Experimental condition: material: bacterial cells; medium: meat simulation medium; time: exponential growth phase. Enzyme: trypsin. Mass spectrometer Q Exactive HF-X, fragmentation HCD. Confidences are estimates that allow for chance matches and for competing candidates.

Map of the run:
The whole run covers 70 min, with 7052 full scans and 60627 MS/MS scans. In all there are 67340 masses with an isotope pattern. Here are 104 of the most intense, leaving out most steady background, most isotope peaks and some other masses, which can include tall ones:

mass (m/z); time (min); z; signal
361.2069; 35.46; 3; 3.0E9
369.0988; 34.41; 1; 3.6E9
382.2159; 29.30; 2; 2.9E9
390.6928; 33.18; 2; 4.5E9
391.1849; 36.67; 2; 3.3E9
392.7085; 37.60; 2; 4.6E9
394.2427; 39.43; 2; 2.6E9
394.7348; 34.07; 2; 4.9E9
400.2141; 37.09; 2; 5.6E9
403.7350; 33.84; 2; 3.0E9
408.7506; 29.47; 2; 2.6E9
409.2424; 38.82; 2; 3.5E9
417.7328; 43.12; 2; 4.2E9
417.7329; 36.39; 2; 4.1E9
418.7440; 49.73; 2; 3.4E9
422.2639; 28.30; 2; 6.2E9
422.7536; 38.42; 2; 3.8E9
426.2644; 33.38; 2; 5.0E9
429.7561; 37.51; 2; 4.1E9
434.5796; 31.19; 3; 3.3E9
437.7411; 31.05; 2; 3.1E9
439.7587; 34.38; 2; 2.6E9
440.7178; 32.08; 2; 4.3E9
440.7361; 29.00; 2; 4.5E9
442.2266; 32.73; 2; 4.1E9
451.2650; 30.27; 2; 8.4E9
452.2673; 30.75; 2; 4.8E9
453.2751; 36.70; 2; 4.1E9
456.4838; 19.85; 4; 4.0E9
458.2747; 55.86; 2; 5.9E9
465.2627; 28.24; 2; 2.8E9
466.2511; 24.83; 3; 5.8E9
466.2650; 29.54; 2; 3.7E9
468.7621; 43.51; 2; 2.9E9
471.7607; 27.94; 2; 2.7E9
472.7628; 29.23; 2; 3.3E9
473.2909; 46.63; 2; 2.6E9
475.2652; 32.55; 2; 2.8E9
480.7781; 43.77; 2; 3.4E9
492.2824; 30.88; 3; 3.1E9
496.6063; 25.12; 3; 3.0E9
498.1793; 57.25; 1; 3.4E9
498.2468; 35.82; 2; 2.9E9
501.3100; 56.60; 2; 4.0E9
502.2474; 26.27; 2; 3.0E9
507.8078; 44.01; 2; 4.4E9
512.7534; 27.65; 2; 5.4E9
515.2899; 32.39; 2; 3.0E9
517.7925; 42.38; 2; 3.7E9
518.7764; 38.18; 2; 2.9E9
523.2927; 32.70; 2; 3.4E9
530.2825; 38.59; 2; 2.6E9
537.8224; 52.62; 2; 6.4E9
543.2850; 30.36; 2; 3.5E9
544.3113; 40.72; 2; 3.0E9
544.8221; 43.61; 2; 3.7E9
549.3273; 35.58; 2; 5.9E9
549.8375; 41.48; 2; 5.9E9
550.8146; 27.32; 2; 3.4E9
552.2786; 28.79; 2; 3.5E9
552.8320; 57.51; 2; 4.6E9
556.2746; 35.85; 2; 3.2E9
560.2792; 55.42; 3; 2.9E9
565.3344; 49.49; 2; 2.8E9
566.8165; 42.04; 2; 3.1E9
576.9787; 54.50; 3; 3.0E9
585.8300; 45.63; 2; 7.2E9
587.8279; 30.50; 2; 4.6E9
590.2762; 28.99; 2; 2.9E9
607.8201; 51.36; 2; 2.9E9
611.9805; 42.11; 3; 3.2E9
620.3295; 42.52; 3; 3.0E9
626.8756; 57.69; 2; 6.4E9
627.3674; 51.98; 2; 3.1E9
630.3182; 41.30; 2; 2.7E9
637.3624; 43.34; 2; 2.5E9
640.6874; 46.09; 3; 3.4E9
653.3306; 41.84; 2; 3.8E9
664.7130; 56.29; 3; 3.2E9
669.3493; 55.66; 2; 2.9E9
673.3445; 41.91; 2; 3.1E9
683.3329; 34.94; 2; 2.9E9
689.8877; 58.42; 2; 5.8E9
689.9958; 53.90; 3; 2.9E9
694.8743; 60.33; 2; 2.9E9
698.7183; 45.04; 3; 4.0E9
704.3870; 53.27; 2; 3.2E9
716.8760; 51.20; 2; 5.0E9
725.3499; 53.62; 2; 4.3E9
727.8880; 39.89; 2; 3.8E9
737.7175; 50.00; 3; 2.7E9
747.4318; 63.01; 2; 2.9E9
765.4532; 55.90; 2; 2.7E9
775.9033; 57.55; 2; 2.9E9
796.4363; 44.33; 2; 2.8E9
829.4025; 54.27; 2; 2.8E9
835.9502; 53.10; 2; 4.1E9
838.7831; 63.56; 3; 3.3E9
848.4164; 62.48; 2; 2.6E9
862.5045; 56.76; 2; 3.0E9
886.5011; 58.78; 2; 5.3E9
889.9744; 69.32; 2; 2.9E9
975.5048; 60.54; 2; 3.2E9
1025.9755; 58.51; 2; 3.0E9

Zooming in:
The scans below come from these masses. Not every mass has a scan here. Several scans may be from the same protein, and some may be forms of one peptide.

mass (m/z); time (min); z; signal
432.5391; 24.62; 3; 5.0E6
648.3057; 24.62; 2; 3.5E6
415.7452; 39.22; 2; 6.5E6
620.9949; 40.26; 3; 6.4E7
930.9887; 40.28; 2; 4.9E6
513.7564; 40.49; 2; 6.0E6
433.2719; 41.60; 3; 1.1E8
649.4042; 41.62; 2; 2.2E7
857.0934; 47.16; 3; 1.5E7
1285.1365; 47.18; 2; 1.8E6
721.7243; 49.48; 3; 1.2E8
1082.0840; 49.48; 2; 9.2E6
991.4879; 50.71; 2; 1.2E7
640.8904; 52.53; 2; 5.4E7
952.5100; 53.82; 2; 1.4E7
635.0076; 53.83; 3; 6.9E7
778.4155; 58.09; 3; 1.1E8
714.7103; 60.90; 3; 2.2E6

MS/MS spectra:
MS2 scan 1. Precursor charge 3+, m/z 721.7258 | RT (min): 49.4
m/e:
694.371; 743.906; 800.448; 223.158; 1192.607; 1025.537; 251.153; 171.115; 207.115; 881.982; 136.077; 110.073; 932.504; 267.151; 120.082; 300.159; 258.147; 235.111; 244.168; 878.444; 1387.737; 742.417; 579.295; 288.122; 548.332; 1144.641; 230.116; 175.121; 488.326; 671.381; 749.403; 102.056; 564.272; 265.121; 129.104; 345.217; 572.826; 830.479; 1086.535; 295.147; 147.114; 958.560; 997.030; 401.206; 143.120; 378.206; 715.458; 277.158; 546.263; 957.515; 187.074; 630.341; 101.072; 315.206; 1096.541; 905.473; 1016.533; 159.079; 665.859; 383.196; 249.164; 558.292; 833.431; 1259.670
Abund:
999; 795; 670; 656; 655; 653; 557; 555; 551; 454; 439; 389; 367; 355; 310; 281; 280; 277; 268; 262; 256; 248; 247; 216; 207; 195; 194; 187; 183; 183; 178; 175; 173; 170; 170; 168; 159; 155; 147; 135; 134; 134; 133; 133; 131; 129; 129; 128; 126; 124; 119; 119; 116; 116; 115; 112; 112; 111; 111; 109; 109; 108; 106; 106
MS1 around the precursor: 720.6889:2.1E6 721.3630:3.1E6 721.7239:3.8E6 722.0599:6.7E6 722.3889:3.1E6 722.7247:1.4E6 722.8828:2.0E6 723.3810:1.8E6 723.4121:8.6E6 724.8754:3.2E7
Likeliest peptide: IGETYLVGAN(+0.98)GEKDNITVLR, secure
From: a variant or close relative of dTDP-glucose 4,6-dehydratase (rfbB, A0AB35FXM6)
What each peak is: y1 +R 175.12 | y4 +TVL 488.33 | y6 +NI 715.46 | y7 +D 830.48 | y10 +GEK 1144.64 | y10²⁺ 572.83 | y11 +N(+0.98) 1259.67 | y11²⁺ 630.34 | y12²⁺ +A 665.86 | y13 +G 1387.74 | y13²⁺ 694.37 | y14²⁺ +V 743.91 | y15²⁺ +L 800.45 | y16²⁺ +Y 881.98 | y17²⁺ +T 932.50 | y18²⁺ +E 997.03 | y19²⁺ +G 1025.54 | b2 +IG 171.12 | b3 +E 300.16 | b4 +T 401.21 | b5 +Y 564.27 | y19-H2O²⁺ 1016.53 | b4-H2O 383.20 | b5-H2O 546.26 | a2 143.12 | int GE-CO 159.08 | int GE 187.07 | int YL-CO 249.16 | int EK 258.15 | int TY 265.12 | int YL 277.16 | int GET 288.12 | int TYL 378.21 | E immonium 102.06 | Y immonium 136.08

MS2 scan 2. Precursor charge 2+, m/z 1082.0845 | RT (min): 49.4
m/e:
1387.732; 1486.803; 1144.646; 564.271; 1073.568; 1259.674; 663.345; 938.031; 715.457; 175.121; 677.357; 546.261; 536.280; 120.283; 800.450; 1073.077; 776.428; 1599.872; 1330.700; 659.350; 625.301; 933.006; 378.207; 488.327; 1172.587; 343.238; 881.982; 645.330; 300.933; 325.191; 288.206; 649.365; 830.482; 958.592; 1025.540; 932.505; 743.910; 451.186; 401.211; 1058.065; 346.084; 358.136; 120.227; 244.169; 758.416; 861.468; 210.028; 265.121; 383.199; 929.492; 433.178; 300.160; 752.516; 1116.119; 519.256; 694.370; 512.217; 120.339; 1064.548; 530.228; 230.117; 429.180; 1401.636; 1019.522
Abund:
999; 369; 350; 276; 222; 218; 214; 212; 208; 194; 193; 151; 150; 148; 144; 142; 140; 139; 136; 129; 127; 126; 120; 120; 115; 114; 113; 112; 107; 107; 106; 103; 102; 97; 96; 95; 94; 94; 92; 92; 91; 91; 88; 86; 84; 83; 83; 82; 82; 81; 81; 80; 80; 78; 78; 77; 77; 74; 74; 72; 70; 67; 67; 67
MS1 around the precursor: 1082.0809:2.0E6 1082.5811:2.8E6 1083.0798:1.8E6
Same neutral mass as scan 1, at another charge and at about the same time. The peaks in common include scan 1's y11, y13, y13²⁺, y14²⁺, y15²⁺, y16²⁺, y17²⁺ and y19²⁺.
Likeliest peptide: IGETYLVGAN(+0.98)GEKDNITVLR, secure
From: a variant or close relative of dTDP-glucose 4,6-dehydratase (rfbB, A0AB35FXM6)
What each peak is: y1 +R 175.12 | y2 +L 288.21 | y4 +TV 488.33 | y6 +NI 715.46 | y7 +D 830.48 | y10 +GEK 1144.65 | y11 +N(+0.98) 1259.67 | y12 +A 1330.70 | y13 +G 1387.73 | y13²⁺ 694.37 | y14 +V 1486.80 | y14²⁺ 743.91 | y15 +L 1599.87 | y15²⁺ 800.45 | y16²⁺ +Y 881.98 | y17²⁺ +T 932.51 | y19²⁺ +GE 1025.54 | b3 +IGE 300.16 | b4 +T 401.21 | b5 +Y 564.27 | b6 +L 677.36 | b7 +V 776.43 | b10 +GAN(+0.98) 1019.52 | b4-H2O 383.20 | b5-H2O 546.26 | b6-H2O 659.35 | b7-H2O 758.42 | a5 536.28 | a6 649.37 | p-H2O²⁺ 1073.08 | p-NH3²⁺ 1073.57 | int TY 265.12 | int TYL 378.21 | int GETY 451.19 | y17²⁺+i 933.01

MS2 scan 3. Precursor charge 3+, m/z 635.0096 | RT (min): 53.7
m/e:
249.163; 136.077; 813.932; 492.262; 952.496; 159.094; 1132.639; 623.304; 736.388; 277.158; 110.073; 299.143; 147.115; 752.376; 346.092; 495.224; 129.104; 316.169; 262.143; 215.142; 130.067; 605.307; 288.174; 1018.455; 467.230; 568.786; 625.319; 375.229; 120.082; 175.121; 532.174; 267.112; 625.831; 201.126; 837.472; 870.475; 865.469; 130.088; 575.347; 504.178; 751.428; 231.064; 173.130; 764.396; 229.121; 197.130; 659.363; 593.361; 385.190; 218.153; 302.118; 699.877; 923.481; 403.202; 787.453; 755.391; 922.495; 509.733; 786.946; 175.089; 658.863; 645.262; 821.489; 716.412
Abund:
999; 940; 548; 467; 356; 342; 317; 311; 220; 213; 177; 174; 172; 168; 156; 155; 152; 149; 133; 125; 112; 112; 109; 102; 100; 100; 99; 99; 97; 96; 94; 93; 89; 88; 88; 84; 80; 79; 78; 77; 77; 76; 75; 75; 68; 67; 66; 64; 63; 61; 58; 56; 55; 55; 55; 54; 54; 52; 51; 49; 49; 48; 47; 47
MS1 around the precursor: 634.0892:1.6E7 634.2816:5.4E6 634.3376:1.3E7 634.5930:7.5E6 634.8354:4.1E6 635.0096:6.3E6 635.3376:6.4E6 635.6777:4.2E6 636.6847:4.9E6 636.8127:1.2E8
Likeliest peptide: YIVEEHPDVFVTVLDK, secure
From: dTDP-glucose 4,6-dehydratase (rfbB, A0AB35FXM6)
What each peak is: y1 +K 147.12 | y2 +D 262.14 | y3 +L 375.23 | y5 +TV 575.35 | y5²⁺ 288.17 | y7 +FV 821.49 | y10 +PDV 1132.64 | y12²⁺ +EH 699.88 | y13²⁺ +E 764.40 | y14²⁺ +V 813.93 | y15²⁺ +I 870.48 | b2 +YI 277.16 | y1-H2O 129.10 | y1-NH3 130.09 | y13-H2O²⁺ 755.39 | a2 249.16 | int VT-CO 173.13 | int VT 201.13 | int VE 229.12 | int EH 267.11 | int VEEH 495.22 | H immonium 110.07 | F immonium 120.08 | Y immonium 136.08

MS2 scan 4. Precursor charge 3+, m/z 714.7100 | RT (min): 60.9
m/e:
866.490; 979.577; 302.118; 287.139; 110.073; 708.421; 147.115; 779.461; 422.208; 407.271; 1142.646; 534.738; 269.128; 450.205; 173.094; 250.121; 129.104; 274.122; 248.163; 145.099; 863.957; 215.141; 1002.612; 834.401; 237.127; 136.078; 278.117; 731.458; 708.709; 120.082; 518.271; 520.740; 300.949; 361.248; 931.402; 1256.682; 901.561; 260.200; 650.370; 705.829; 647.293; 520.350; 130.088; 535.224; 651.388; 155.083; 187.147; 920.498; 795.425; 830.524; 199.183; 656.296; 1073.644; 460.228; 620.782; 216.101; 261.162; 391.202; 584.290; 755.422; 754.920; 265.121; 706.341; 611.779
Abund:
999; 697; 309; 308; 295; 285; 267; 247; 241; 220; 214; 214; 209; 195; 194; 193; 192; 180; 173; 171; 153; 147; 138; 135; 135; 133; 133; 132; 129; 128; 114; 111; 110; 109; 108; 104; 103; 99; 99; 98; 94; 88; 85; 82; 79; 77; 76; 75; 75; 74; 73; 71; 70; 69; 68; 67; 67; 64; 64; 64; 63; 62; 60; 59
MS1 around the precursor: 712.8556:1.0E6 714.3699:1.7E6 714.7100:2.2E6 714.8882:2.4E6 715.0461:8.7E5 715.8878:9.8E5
Likeliest peptide: DWIHTYDHATAVWAILTK isolated at M+1, secure
From: dTDP-glucose 4,6-dehydratase (rfbB, A0AB35FXM6)
What each peak is: y1 +K 147.12 | y2 +T 248.16 | y3 +L 361.25 | y6 +WAI 731.46 | y7 +V 830.52 | y8 +A 901.56 | y9 +T 1002.61 | y10 +A 1073.64 | y14²⁺ 795.43 | y15²⁺ +H 863.96 | y16²⁺ +I 920.50 | b2 +DW 302.12 | b7 931.40 | b8²⁺ +H 534.74 | b10²⁺ +AT 620.78 | b11²⁺ +A 656.30 | b12²⁺ +V 705.83 | b14²⁺ +WA 834.40 | y1-H2O 129.10 | y1-NH3 130.09 | b10-H2O²⁺ 611.78 | b11-H2O²⁺ 647.29 | a2 274.12 | p-NH3³⁺ 708.71 | H immonium 110.07 | Y immonium 136.08

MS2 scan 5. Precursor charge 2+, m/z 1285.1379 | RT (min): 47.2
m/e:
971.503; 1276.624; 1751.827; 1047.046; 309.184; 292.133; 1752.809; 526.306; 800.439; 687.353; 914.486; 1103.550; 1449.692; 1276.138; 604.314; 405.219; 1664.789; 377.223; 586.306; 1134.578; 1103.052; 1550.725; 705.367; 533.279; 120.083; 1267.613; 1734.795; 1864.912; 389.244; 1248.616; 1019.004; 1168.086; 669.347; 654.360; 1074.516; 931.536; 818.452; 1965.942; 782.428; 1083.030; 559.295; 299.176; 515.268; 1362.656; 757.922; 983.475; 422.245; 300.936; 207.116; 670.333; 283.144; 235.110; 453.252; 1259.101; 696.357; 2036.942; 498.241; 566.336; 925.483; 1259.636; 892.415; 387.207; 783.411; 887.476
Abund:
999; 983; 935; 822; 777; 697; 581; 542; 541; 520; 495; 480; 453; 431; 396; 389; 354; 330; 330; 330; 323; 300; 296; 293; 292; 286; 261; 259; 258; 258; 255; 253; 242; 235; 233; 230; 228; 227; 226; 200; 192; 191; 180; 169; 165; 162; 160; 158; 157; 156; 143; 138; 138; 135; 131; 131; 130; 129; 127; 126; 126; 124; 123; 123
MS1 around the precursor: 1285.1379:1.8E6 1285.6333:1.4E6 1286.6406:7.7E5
Likeliest peptide: SFGLQATISNTSNNYGPYQHIEK, secure
From: dTDP-glucose 4,6-dehydratase (rfbB, A0AB35FXM6)
What each peak is: y3 +IEK 389.24 | y4 +H 526.31 | y5 +Q 654.36 | y7 +PY 914.49 | y8 +G 971.50 | y9 +Y 1134.58 | y10 +N 1248.62 | y11 +N 1362.66 | y12 +S 1449.69 | y13 +T 1550.73 | y14 +N 1664.79 | y15 +S 1751.83 | y16 +I 1864.91 | y17 +T 1965.94 | y17²⁺ 983.48 | y18²⁺ +A 1019.00 | y19²⁺ +Q 1083.03 | y21²⁺ +GL 1168.09 | b2 +SF 235.11 | b3 +G 292.13 | b4 +L 405.22 | b5 +Q 533.28 | b6 +A 604.31 | b7 +T 705.37 | b8 +I 818.45 | y15-NH3 1734.80 | y19-NH3²⁺ 1074.52 | b4-H2O 387.21 | b5-H2O 515.27 | b6-H2O 586.31 | b7-H2O 687.35 | b8-H2O 800.44 | b9-H2O 887.48 | b11-NH3 1103.55 | a2 207.12 | a4 377.22 | p-H2O²⁺ 1276.14 | p-NH3²⁺ 1276.62 | int GLQ 299.18 | F immonium 120.08

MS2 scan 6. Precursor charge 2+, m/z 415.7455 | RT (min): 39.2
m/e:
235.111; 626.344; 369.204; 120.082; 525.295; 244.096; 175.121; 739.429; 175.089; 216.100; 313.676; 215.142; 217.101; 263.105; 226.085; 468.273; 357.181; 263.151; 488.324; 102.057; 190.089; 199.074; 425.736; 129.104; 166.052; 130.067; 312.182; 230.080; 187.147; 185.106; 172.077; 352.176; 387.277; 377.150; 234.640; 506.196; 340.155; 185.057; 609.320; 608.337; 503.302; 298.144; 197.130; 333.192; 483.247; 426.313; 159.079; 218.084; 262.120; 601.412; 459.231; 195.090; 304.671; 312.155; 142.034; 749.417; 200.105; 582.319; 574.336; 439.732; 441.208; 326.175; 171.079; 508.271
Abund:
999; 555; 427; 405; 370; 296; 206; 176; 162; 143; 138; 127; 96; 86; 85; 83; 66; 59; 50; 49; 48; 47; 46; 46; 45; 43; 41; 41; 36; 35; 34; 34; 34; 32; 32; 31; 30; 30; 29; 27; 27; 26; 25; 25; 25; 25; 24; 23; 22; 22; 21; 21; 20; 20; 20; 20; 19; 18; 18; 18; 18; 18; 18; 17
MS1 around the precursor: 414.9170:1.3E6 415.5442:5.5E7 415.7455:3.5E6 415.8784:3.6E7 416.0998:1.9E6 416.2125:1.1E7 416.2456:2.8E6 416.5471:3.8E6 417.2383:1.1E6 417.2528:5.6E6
Likeliest peptide: DNITVLR, outside chance
From: a variant or close relative of dTDP-glucose 4,6-dehydratase (rfbB, A0AB35FXM6), if the peptide is right
What each peak is: y1 +R 175.12 | y3 +VL 387.28 | y4 +T 488.32 | y5 +I 601.41 | b2 +DN 230.08
Probably co-isolated: DFNEITGVGHR/3 at m/z 415.54, with b2 263.11 | y2 312.18 | y3 369.20 | b3 377.15 | y4 468.27 | b4 506.20 | y5 525.30 | y6 626.34 | y7 739.43

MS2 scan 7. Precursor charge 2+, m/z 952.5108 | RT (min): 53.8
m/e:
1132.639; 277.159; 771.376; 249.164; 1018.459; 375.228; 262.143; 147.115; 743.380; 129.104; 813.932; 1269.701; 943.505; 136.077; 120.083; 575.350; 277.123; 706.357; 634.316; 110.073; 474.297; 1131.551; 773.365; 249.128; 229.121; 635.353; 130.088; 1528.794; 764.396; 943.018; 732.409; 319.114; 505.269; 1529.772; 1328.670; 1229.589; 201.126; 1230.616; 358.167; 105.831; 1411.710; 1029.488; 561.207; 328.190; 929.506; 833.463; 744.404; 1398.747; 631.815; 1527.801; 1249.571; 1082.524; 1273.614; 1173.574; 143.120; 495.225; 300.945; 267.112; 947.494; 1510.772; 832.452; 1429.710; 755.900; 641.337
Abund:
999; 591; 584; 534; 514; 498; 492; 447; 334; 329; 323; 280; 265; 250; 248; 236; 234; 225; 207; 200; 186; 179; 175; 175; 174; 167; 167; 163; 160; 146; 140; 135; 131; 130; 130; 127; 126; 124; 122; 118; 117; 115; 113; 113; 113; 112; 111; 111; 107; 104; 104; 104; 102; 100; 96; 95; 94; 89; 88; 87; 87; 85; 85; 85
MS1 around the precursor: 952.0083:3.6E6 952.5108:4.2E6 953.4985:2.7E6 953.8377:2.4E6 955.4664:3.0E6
Likeliest peptide: YIVEEHPDVFVTVLDK isolated at M+1, secure
From: dTDP-glucose 4,6-dehydratase (rfbB, A0AB35FXM6)
What each peak is: y1 +K 147.12 | y2 +D 262.14 | y3 +L 375.23 | y4 +V 474.30 | y5 +T 575.35 | y10 1132.64 | y11 +H 1269.70 | y11²⁺ 635.35 | y12 +E 1398.75 | y13 +E 1527.80 | y13²⁺ 764.40 | y14²⁺ +V 813.93 | b2 +YI 277.16 | b4 +VE 505.27 | b5 +E 634.32 | b6 +H 771.38 | b9 +PDV 1082.52 | b10 +F 1229.59 | b11 +V 1328.67 | b12 +T 1429.71 | b13 +V 1528.79 | y1-H2O 129.10 | y1-NH3 130.09 | b12-H2O 1411.71 | b12-H2O²⁺ 706.36 | b13-H2O 1510.77 | a2 249.16 | a6 743.38 | int VT 201.13 | int VE 229.12 | int EH 267.11 | int VLD 328.19 | int VEE 358.17 | int VEEH 495.23 | H immonium 110.07 | F immonium 120.08 | Y immonium 136.08

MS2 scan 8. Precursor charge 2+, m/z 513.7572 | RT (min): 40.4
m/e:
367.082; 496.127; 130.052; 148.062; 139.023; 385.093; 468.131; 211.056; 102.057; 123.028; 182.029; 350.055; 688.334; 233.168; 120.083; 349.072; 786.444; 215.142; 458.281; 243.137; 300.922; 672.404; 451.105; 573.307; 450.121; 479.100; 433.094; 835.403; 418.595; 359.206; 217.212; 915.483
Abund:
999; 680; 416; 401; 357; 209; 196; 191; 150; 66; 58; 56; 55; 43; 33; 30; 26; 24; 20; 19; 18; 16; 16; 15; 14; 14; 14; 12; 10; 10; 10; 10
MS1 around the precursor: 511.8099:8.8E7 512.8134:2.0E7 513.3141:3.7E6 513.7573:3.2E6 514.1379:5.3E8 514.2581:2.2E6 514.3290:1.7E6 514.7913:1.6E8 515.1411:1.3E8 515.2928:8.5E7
Likeliest peptide: unknown

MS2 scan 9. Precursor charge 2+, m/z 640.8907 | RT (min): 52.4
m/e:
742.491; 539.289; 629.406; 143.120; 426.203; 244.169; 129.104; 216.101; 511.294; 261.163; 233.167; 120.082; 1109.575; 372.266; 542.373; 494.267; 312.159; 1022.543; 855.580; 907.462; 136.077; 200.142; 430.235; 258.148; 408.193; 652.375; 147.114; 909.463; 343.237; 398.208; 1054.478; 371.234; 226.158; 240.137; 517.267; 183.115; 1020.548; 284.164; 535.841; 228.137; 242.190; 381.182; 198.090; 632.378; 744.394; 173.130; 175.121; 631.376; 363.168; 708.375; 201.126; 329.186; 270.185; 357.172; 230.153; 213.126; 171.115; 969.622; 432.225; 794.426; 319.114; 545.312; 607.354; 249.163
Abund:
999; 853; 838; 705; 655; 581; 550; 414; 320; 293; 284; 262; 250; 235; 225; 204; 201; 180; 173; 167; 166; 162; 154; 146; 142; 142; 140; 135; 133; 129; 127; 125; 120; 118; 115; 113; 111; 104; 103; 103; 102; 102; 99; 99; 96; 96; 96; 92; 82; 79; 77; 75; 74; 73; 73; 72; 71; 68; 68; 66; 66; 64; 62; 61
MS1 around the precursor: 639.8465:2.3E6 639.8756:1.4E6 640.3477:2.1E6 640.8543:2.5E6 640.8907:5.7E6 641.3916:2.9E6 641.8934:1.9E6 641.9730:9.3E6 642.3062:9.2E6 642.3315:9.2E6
Likeliest peptide: (-17.03)-QVTNIISGIKPK, secure
From: dTDP-glucose 4,6-dehydratase (rfbB, A0AB35FXM6)
What each peak is: y1 +K 147.11 | y2 +P 244.17 | y3 +K 372.27 | y5 +GI 542.37 | y6 +S 629.41 | y7 +I 742.49 | y8 +I 855.58 | y9 +N 969.62 | y10²⁺ +T 535.84 | b3 +(-17.03)-QVT 312.16 | b4 +N 426.20 | b5 +I 539.29 | b6 +I 652.38 | y1-H2O 129.10 | y2-H2O 226.16 | b4-H2O 408.19 | a2 183.12 | a3 284.16 | a4 398.21 | a5 511.29 | p-NH3²⁺ 632.38 | int GI-CO 143.12 | int GI 171.12 | int VT-CO 173.13 | int TN-H2O 198.09 | int NI-CO 200.14 | int VT 201.13 | int TN 216.10 | int NI 228.14 | int ISG-H2O 240.14 | int IK 242.19 | int ISG 258.15 | int TNI 329.19 | int IISG 371.23
Probably co-isolated: LFIYNISPADK/2 at m/z 640.86, with b2 261.16 | y4 430.24 | y5 517.27 | y7 744.39 | y8 907.46 | y9 1020.55

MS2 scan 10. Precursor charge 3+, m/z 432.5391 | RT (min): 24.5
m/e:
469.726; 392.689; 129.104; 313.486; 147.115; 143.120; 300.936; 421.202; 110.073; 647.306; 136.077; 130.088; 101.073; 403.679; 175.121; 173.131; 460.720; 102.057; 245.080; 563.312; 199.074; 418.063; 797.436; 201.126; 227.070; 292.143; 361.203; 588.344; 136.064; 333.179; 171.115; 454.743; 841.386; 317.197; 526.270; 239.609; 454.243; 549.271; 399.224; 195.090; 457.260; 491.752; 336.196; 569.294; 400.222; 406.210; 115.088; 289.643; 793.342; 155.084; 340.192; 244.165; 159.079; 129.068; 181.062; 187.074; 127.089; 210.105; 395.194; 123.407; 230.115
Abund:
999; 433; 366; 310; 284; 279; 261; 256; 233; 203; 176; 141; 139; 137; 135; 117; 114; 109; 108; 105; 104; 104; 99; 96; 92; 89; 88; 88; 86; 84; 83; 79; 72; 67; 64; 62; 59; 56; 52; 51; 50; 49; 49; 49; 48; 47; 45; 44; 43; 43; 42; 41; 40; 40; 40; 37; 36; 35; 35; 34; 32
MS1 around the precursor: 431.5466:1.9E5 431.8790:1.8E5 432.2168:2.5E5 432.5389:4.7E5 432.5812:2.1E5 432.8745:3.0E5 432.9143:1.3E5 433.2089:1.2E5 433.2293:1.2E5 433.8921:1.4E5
Likeliest peptide: EDLPGHGEGAGEK, secure
From: dTDP-glucose 4,6-dehydratase (rfbB, A0AB35FXM6)
What each peak is: y1 +K 147.12 | y3 +GE 333.18 | y7 647.31 | y8²⁺ +H 392.69 | y9 +G 841.39 | y9²⁺ 421.20 | y10²⁺ +P 469.73 | y10³⁺ 313.49 | y11²⁺ +L 526.27 | b2 +ED 245.08 | y1-H2O 129.10 | y1-NH3 130.09 | y10-H2O²⁺ 460.72 | b2-H2O 227.07 | a1 102.06 | int GA-CO 101.07 | int PG-CO 127.09 | int GA 129.07 | int PG 155.08 | int GE-CO 159.08 | int GE 187.07 | int GH 195.09 | int PGH 292.14 | H immonium 110.07

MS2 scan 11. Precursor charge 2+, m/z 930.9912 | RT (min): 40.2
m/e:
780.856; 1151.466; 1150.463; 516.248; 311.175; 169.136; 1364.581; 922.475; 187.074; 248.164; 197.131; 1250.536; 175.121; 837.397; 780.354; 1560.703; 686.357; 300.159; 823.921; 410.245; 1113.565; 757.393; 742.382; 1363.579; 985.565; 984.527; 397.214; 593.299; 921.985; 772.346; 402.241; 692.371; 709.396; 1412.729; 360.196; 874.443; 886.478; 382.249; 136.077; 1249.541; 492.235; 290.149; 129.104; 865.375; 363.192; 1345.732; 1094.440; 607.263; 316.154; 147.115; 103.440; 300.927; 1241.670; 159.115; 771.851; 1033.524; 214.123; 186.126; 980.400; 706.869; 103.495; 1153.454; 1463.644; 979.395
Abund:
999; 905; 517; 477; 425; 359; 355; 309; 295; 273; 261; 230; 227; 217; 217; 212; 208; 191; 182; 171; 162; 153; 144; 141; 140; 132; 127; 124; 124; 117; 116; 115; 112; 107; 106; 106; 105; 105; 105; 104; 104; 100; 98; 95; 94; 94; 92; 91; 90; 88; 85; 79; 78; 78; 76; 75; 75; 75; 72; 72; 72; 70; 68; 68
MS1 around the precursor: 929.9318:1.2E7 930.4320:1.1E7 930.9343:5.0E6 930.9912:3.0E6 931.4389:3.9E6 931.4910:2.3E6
Likeliest peptide: LTYAGNKENLAGLPEDR, secure
From: dTDP-glucose 4,6-dehydratase (rfbB, A0AB35FXM6)
What each peak is: y1 +R 175.12 | y2 +D 290.15 | y4 +PE 516.25 | y6 +GL 686.36 | y7 +A 757.39 | y9 +NL 984.53 | y10 +E 1113.57 | y11 +K 1241.67 | y13 +GN 1412.73 | y13²⁺ 706.87 | y14²⁺ +A 742.38 | y15²⁺ +Y 823.92 | y16²⁺ +T 874.44 | b13 1345.73 | b2-H2O 197.13 | b3-H2O 360.20 | p-H2O²⁺ 921.99 | p-NH3²⁺ 922.48 | Y immonium 136.08
Probably co-isolated: GELPVNVGNDEQDEDTK/2 at m/z 929.93, with y1 147.12 | b2 187.07 | y2 248.16 | b3 300.16 | y3 363.19 | b4 397.21 | y4 492.24 | y5 607.26 | b7 709.40 | y8 979.40 | y10 1150.46 | y11 1249.54 | y12 1363.58

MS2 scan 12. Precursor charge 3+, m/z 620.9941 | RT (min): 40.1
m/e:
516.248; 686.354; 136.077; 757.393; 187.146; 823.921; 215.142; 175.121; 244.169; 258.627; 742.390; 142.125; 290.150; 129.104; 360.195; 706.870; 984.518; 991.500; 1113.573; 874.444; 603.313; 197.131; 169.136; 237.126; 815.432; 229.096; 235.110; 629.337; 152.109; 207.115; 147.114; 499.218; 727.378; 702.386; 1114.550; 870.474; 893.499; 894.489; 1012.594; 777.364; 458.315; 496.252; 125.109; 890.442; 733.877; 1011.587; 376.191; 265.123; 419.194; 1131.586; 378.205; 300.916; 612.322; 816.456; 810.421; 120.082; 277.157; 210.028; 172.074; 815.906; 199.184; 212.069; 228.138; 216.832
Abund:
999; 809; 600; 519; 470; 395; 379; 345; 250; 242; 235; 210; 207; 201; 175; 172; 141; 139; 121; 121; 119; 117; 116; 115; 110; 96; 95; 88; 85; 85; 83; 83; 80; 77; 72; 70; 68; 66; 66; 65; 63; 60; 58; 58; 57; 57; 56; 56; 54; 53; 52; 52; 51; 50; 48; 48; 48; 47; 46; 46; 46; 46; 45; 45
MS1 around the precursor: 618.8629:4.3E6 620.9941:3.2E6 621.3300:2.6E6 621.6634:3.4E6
The same neutral mass as scan 11, in a different charge state and at about the same time. Recurring here: scan 11's y6, y7, y9, y10, y13²⁺, y14²⁺, y15²⁺ and y16²⁺.
Likeliest peptide: LTYAGNKENLAGLPEDR, secure
From: dTDP-glucose 4,6-dehydratase (rfbB, A0AB35FXM6)
What each peak is: y1 +R 175.12 | y2 +D 290.15 | y3 +E 419.19 | y4 +P 516.25 | y4²⁺ 258.63 | y5 +L 629.34 | y6 +G 686.35 | y7 +A 757.39 | y8 +L 870.47 | y9 +N 984.52 | y10 +E 1113.57 | y13²⁺ +GNK 706.87 | y14²⁺ +A 742.39 | y15²⁺ +Y 823.92 | y16²⁺ +T 874.44 | b2 +LT 215.14 | b3 +Y 378.21 | b9 991.50 | b9²⁺ 496.25 | y4-NH3 499.22 | y14-NH3²⁺ 733.88 | b2-H2O 197.13 | b3-H2O 360.20 | a2 187.15 | int GN 172.07 | int YA-CO 207.12 | int NL 228.14 | int YA 235.11 | int TY-CO 237.13 | int TY 265.12 | Y immonium 136.08

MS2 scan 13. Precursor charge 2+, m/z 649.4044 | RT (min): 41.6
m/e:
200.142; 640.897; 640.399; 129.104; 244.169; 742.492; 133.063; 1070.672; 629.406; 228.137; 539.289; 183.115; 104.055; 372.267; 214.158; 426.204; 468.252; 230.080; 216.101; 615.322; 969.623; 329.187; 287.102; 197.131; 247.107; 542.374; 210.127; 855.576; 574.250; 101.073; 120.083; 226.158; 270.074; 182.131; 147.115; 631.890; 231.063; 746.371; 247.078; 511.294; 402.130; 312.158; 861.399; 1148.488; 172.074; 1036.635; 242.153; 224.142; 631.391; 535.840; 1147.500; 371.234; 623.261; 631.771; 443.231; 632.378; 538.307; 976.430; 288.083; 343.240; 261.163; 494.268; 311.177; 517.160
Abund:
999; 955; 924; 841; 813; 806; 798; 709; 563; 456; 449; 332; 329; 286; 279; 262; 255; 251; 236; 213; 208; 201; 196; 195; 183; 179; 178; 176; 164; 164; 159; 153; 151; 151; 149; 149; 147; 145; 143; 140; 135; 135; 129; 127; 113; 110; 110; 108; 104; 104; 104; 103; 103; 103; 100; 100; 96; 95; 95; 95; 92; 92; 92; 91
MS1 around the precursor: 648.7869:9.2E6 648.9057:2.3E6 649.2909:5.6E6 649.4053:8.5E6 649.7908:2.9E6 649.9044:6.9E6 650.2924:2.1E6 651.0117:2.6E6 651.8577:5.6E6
Relative to scan 9, this peptide measures about 17.03 Da heavier. Recurring here: that scan's y2, y3, y5, y6, y7, y8, y9 and y10²⁺. Moved by the same mass: scan 9's b3 to 329.19, b4 to 443.23.
Likeliest peptide: QVTNIISGIKPK, secure
From: dTDP-glucose 4,6-dehydratase (rfbB, A0AB35FXM6)
What each peak is: y1 +K 147.12 | y2 +P 244.17 | y3 +K 372.27 | y5 +GI 542.37 | y6 +S 629.41 | y7 +I 742.49 | y8 +I 855.58 | y9 +N 969.62 | y10 +T 1070.67 | y10²⁺ 535.84 | b2 +QV 228.14 | b3 +T 329.19 | b4 +N 443.23 | y1-H2O 129.10 | y2-H2O 226.16 | b2-H2O 210.13 | b3-H2O 311.18 | b3-NH3 312.16 | b4-NH3 426.20 | b5-H2O 538.31 | b5-NH3 539.29 | b10-H2O 1036.64 | a1 101.07 | a2 200.14 | p-H2O²⁺ 640.40 | p-NH3²⁺ 640.90 | int TN 216.10 | int IISG 371.23

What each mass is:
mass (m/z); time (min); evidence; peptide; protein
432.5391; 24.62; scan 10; EDLPGHGEGAGEK; rfbB
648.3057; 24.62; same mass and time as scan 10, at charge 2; EDLPGHGEGAGEK; rfbB
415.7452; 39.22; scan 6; DNITVLR (only a guess); a variant or close relative of rfbB, if the peptide is right
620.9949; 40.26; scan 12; LTYAGNKENLAGLPEDR; rfbB
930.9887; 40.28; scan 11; LTYAGNKENLAGLPEDR; rfbB
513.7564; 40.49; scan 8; unlabelled; -
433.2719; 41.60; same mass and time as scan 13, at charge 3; QVTNIISGIKPK; rfbB
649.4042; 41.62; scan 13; QVTNIISGIKPK; rfbB
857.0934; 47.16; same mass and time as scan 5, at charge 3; SFGLQATISNTSNNYGPYQHIEK; rfbB
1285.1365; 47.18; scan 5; SFGLQATISNTSNNYGPYQHIEK; rfbB
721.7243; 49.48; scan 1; IGETYLVGAN(+0.98)GEKDNITVLR; a variant or close relative of rfbB
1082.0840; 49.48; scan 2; IGETYLVGAN(+0.98)GEKDNITVLR; a variant or close relative of rfbB
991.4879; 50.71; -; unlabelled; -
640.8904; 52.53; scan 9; (-17.03)-QVTNIISGIKPK; rfbB
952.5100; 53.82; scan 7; YIVEEHPDVFVTVLDK isolated at M+1; rfbB
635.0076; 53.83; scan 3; YIVEEHPDVFVTVLDK; rfbB
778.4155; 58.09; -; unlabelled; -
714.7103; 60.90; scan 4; DWIHTYDHATAVWAILTK isolated at M+1; rfbB

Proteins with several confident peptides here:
- Scans 1, 2, 3, 4, 5, 7, 9, 10, 11, 12 and 13: 7 peptides of dTDP-glucose 4,6-dehydratase (rfbB, A0AB35FXM6) or of its close relatives. Scan 6 may belong here too.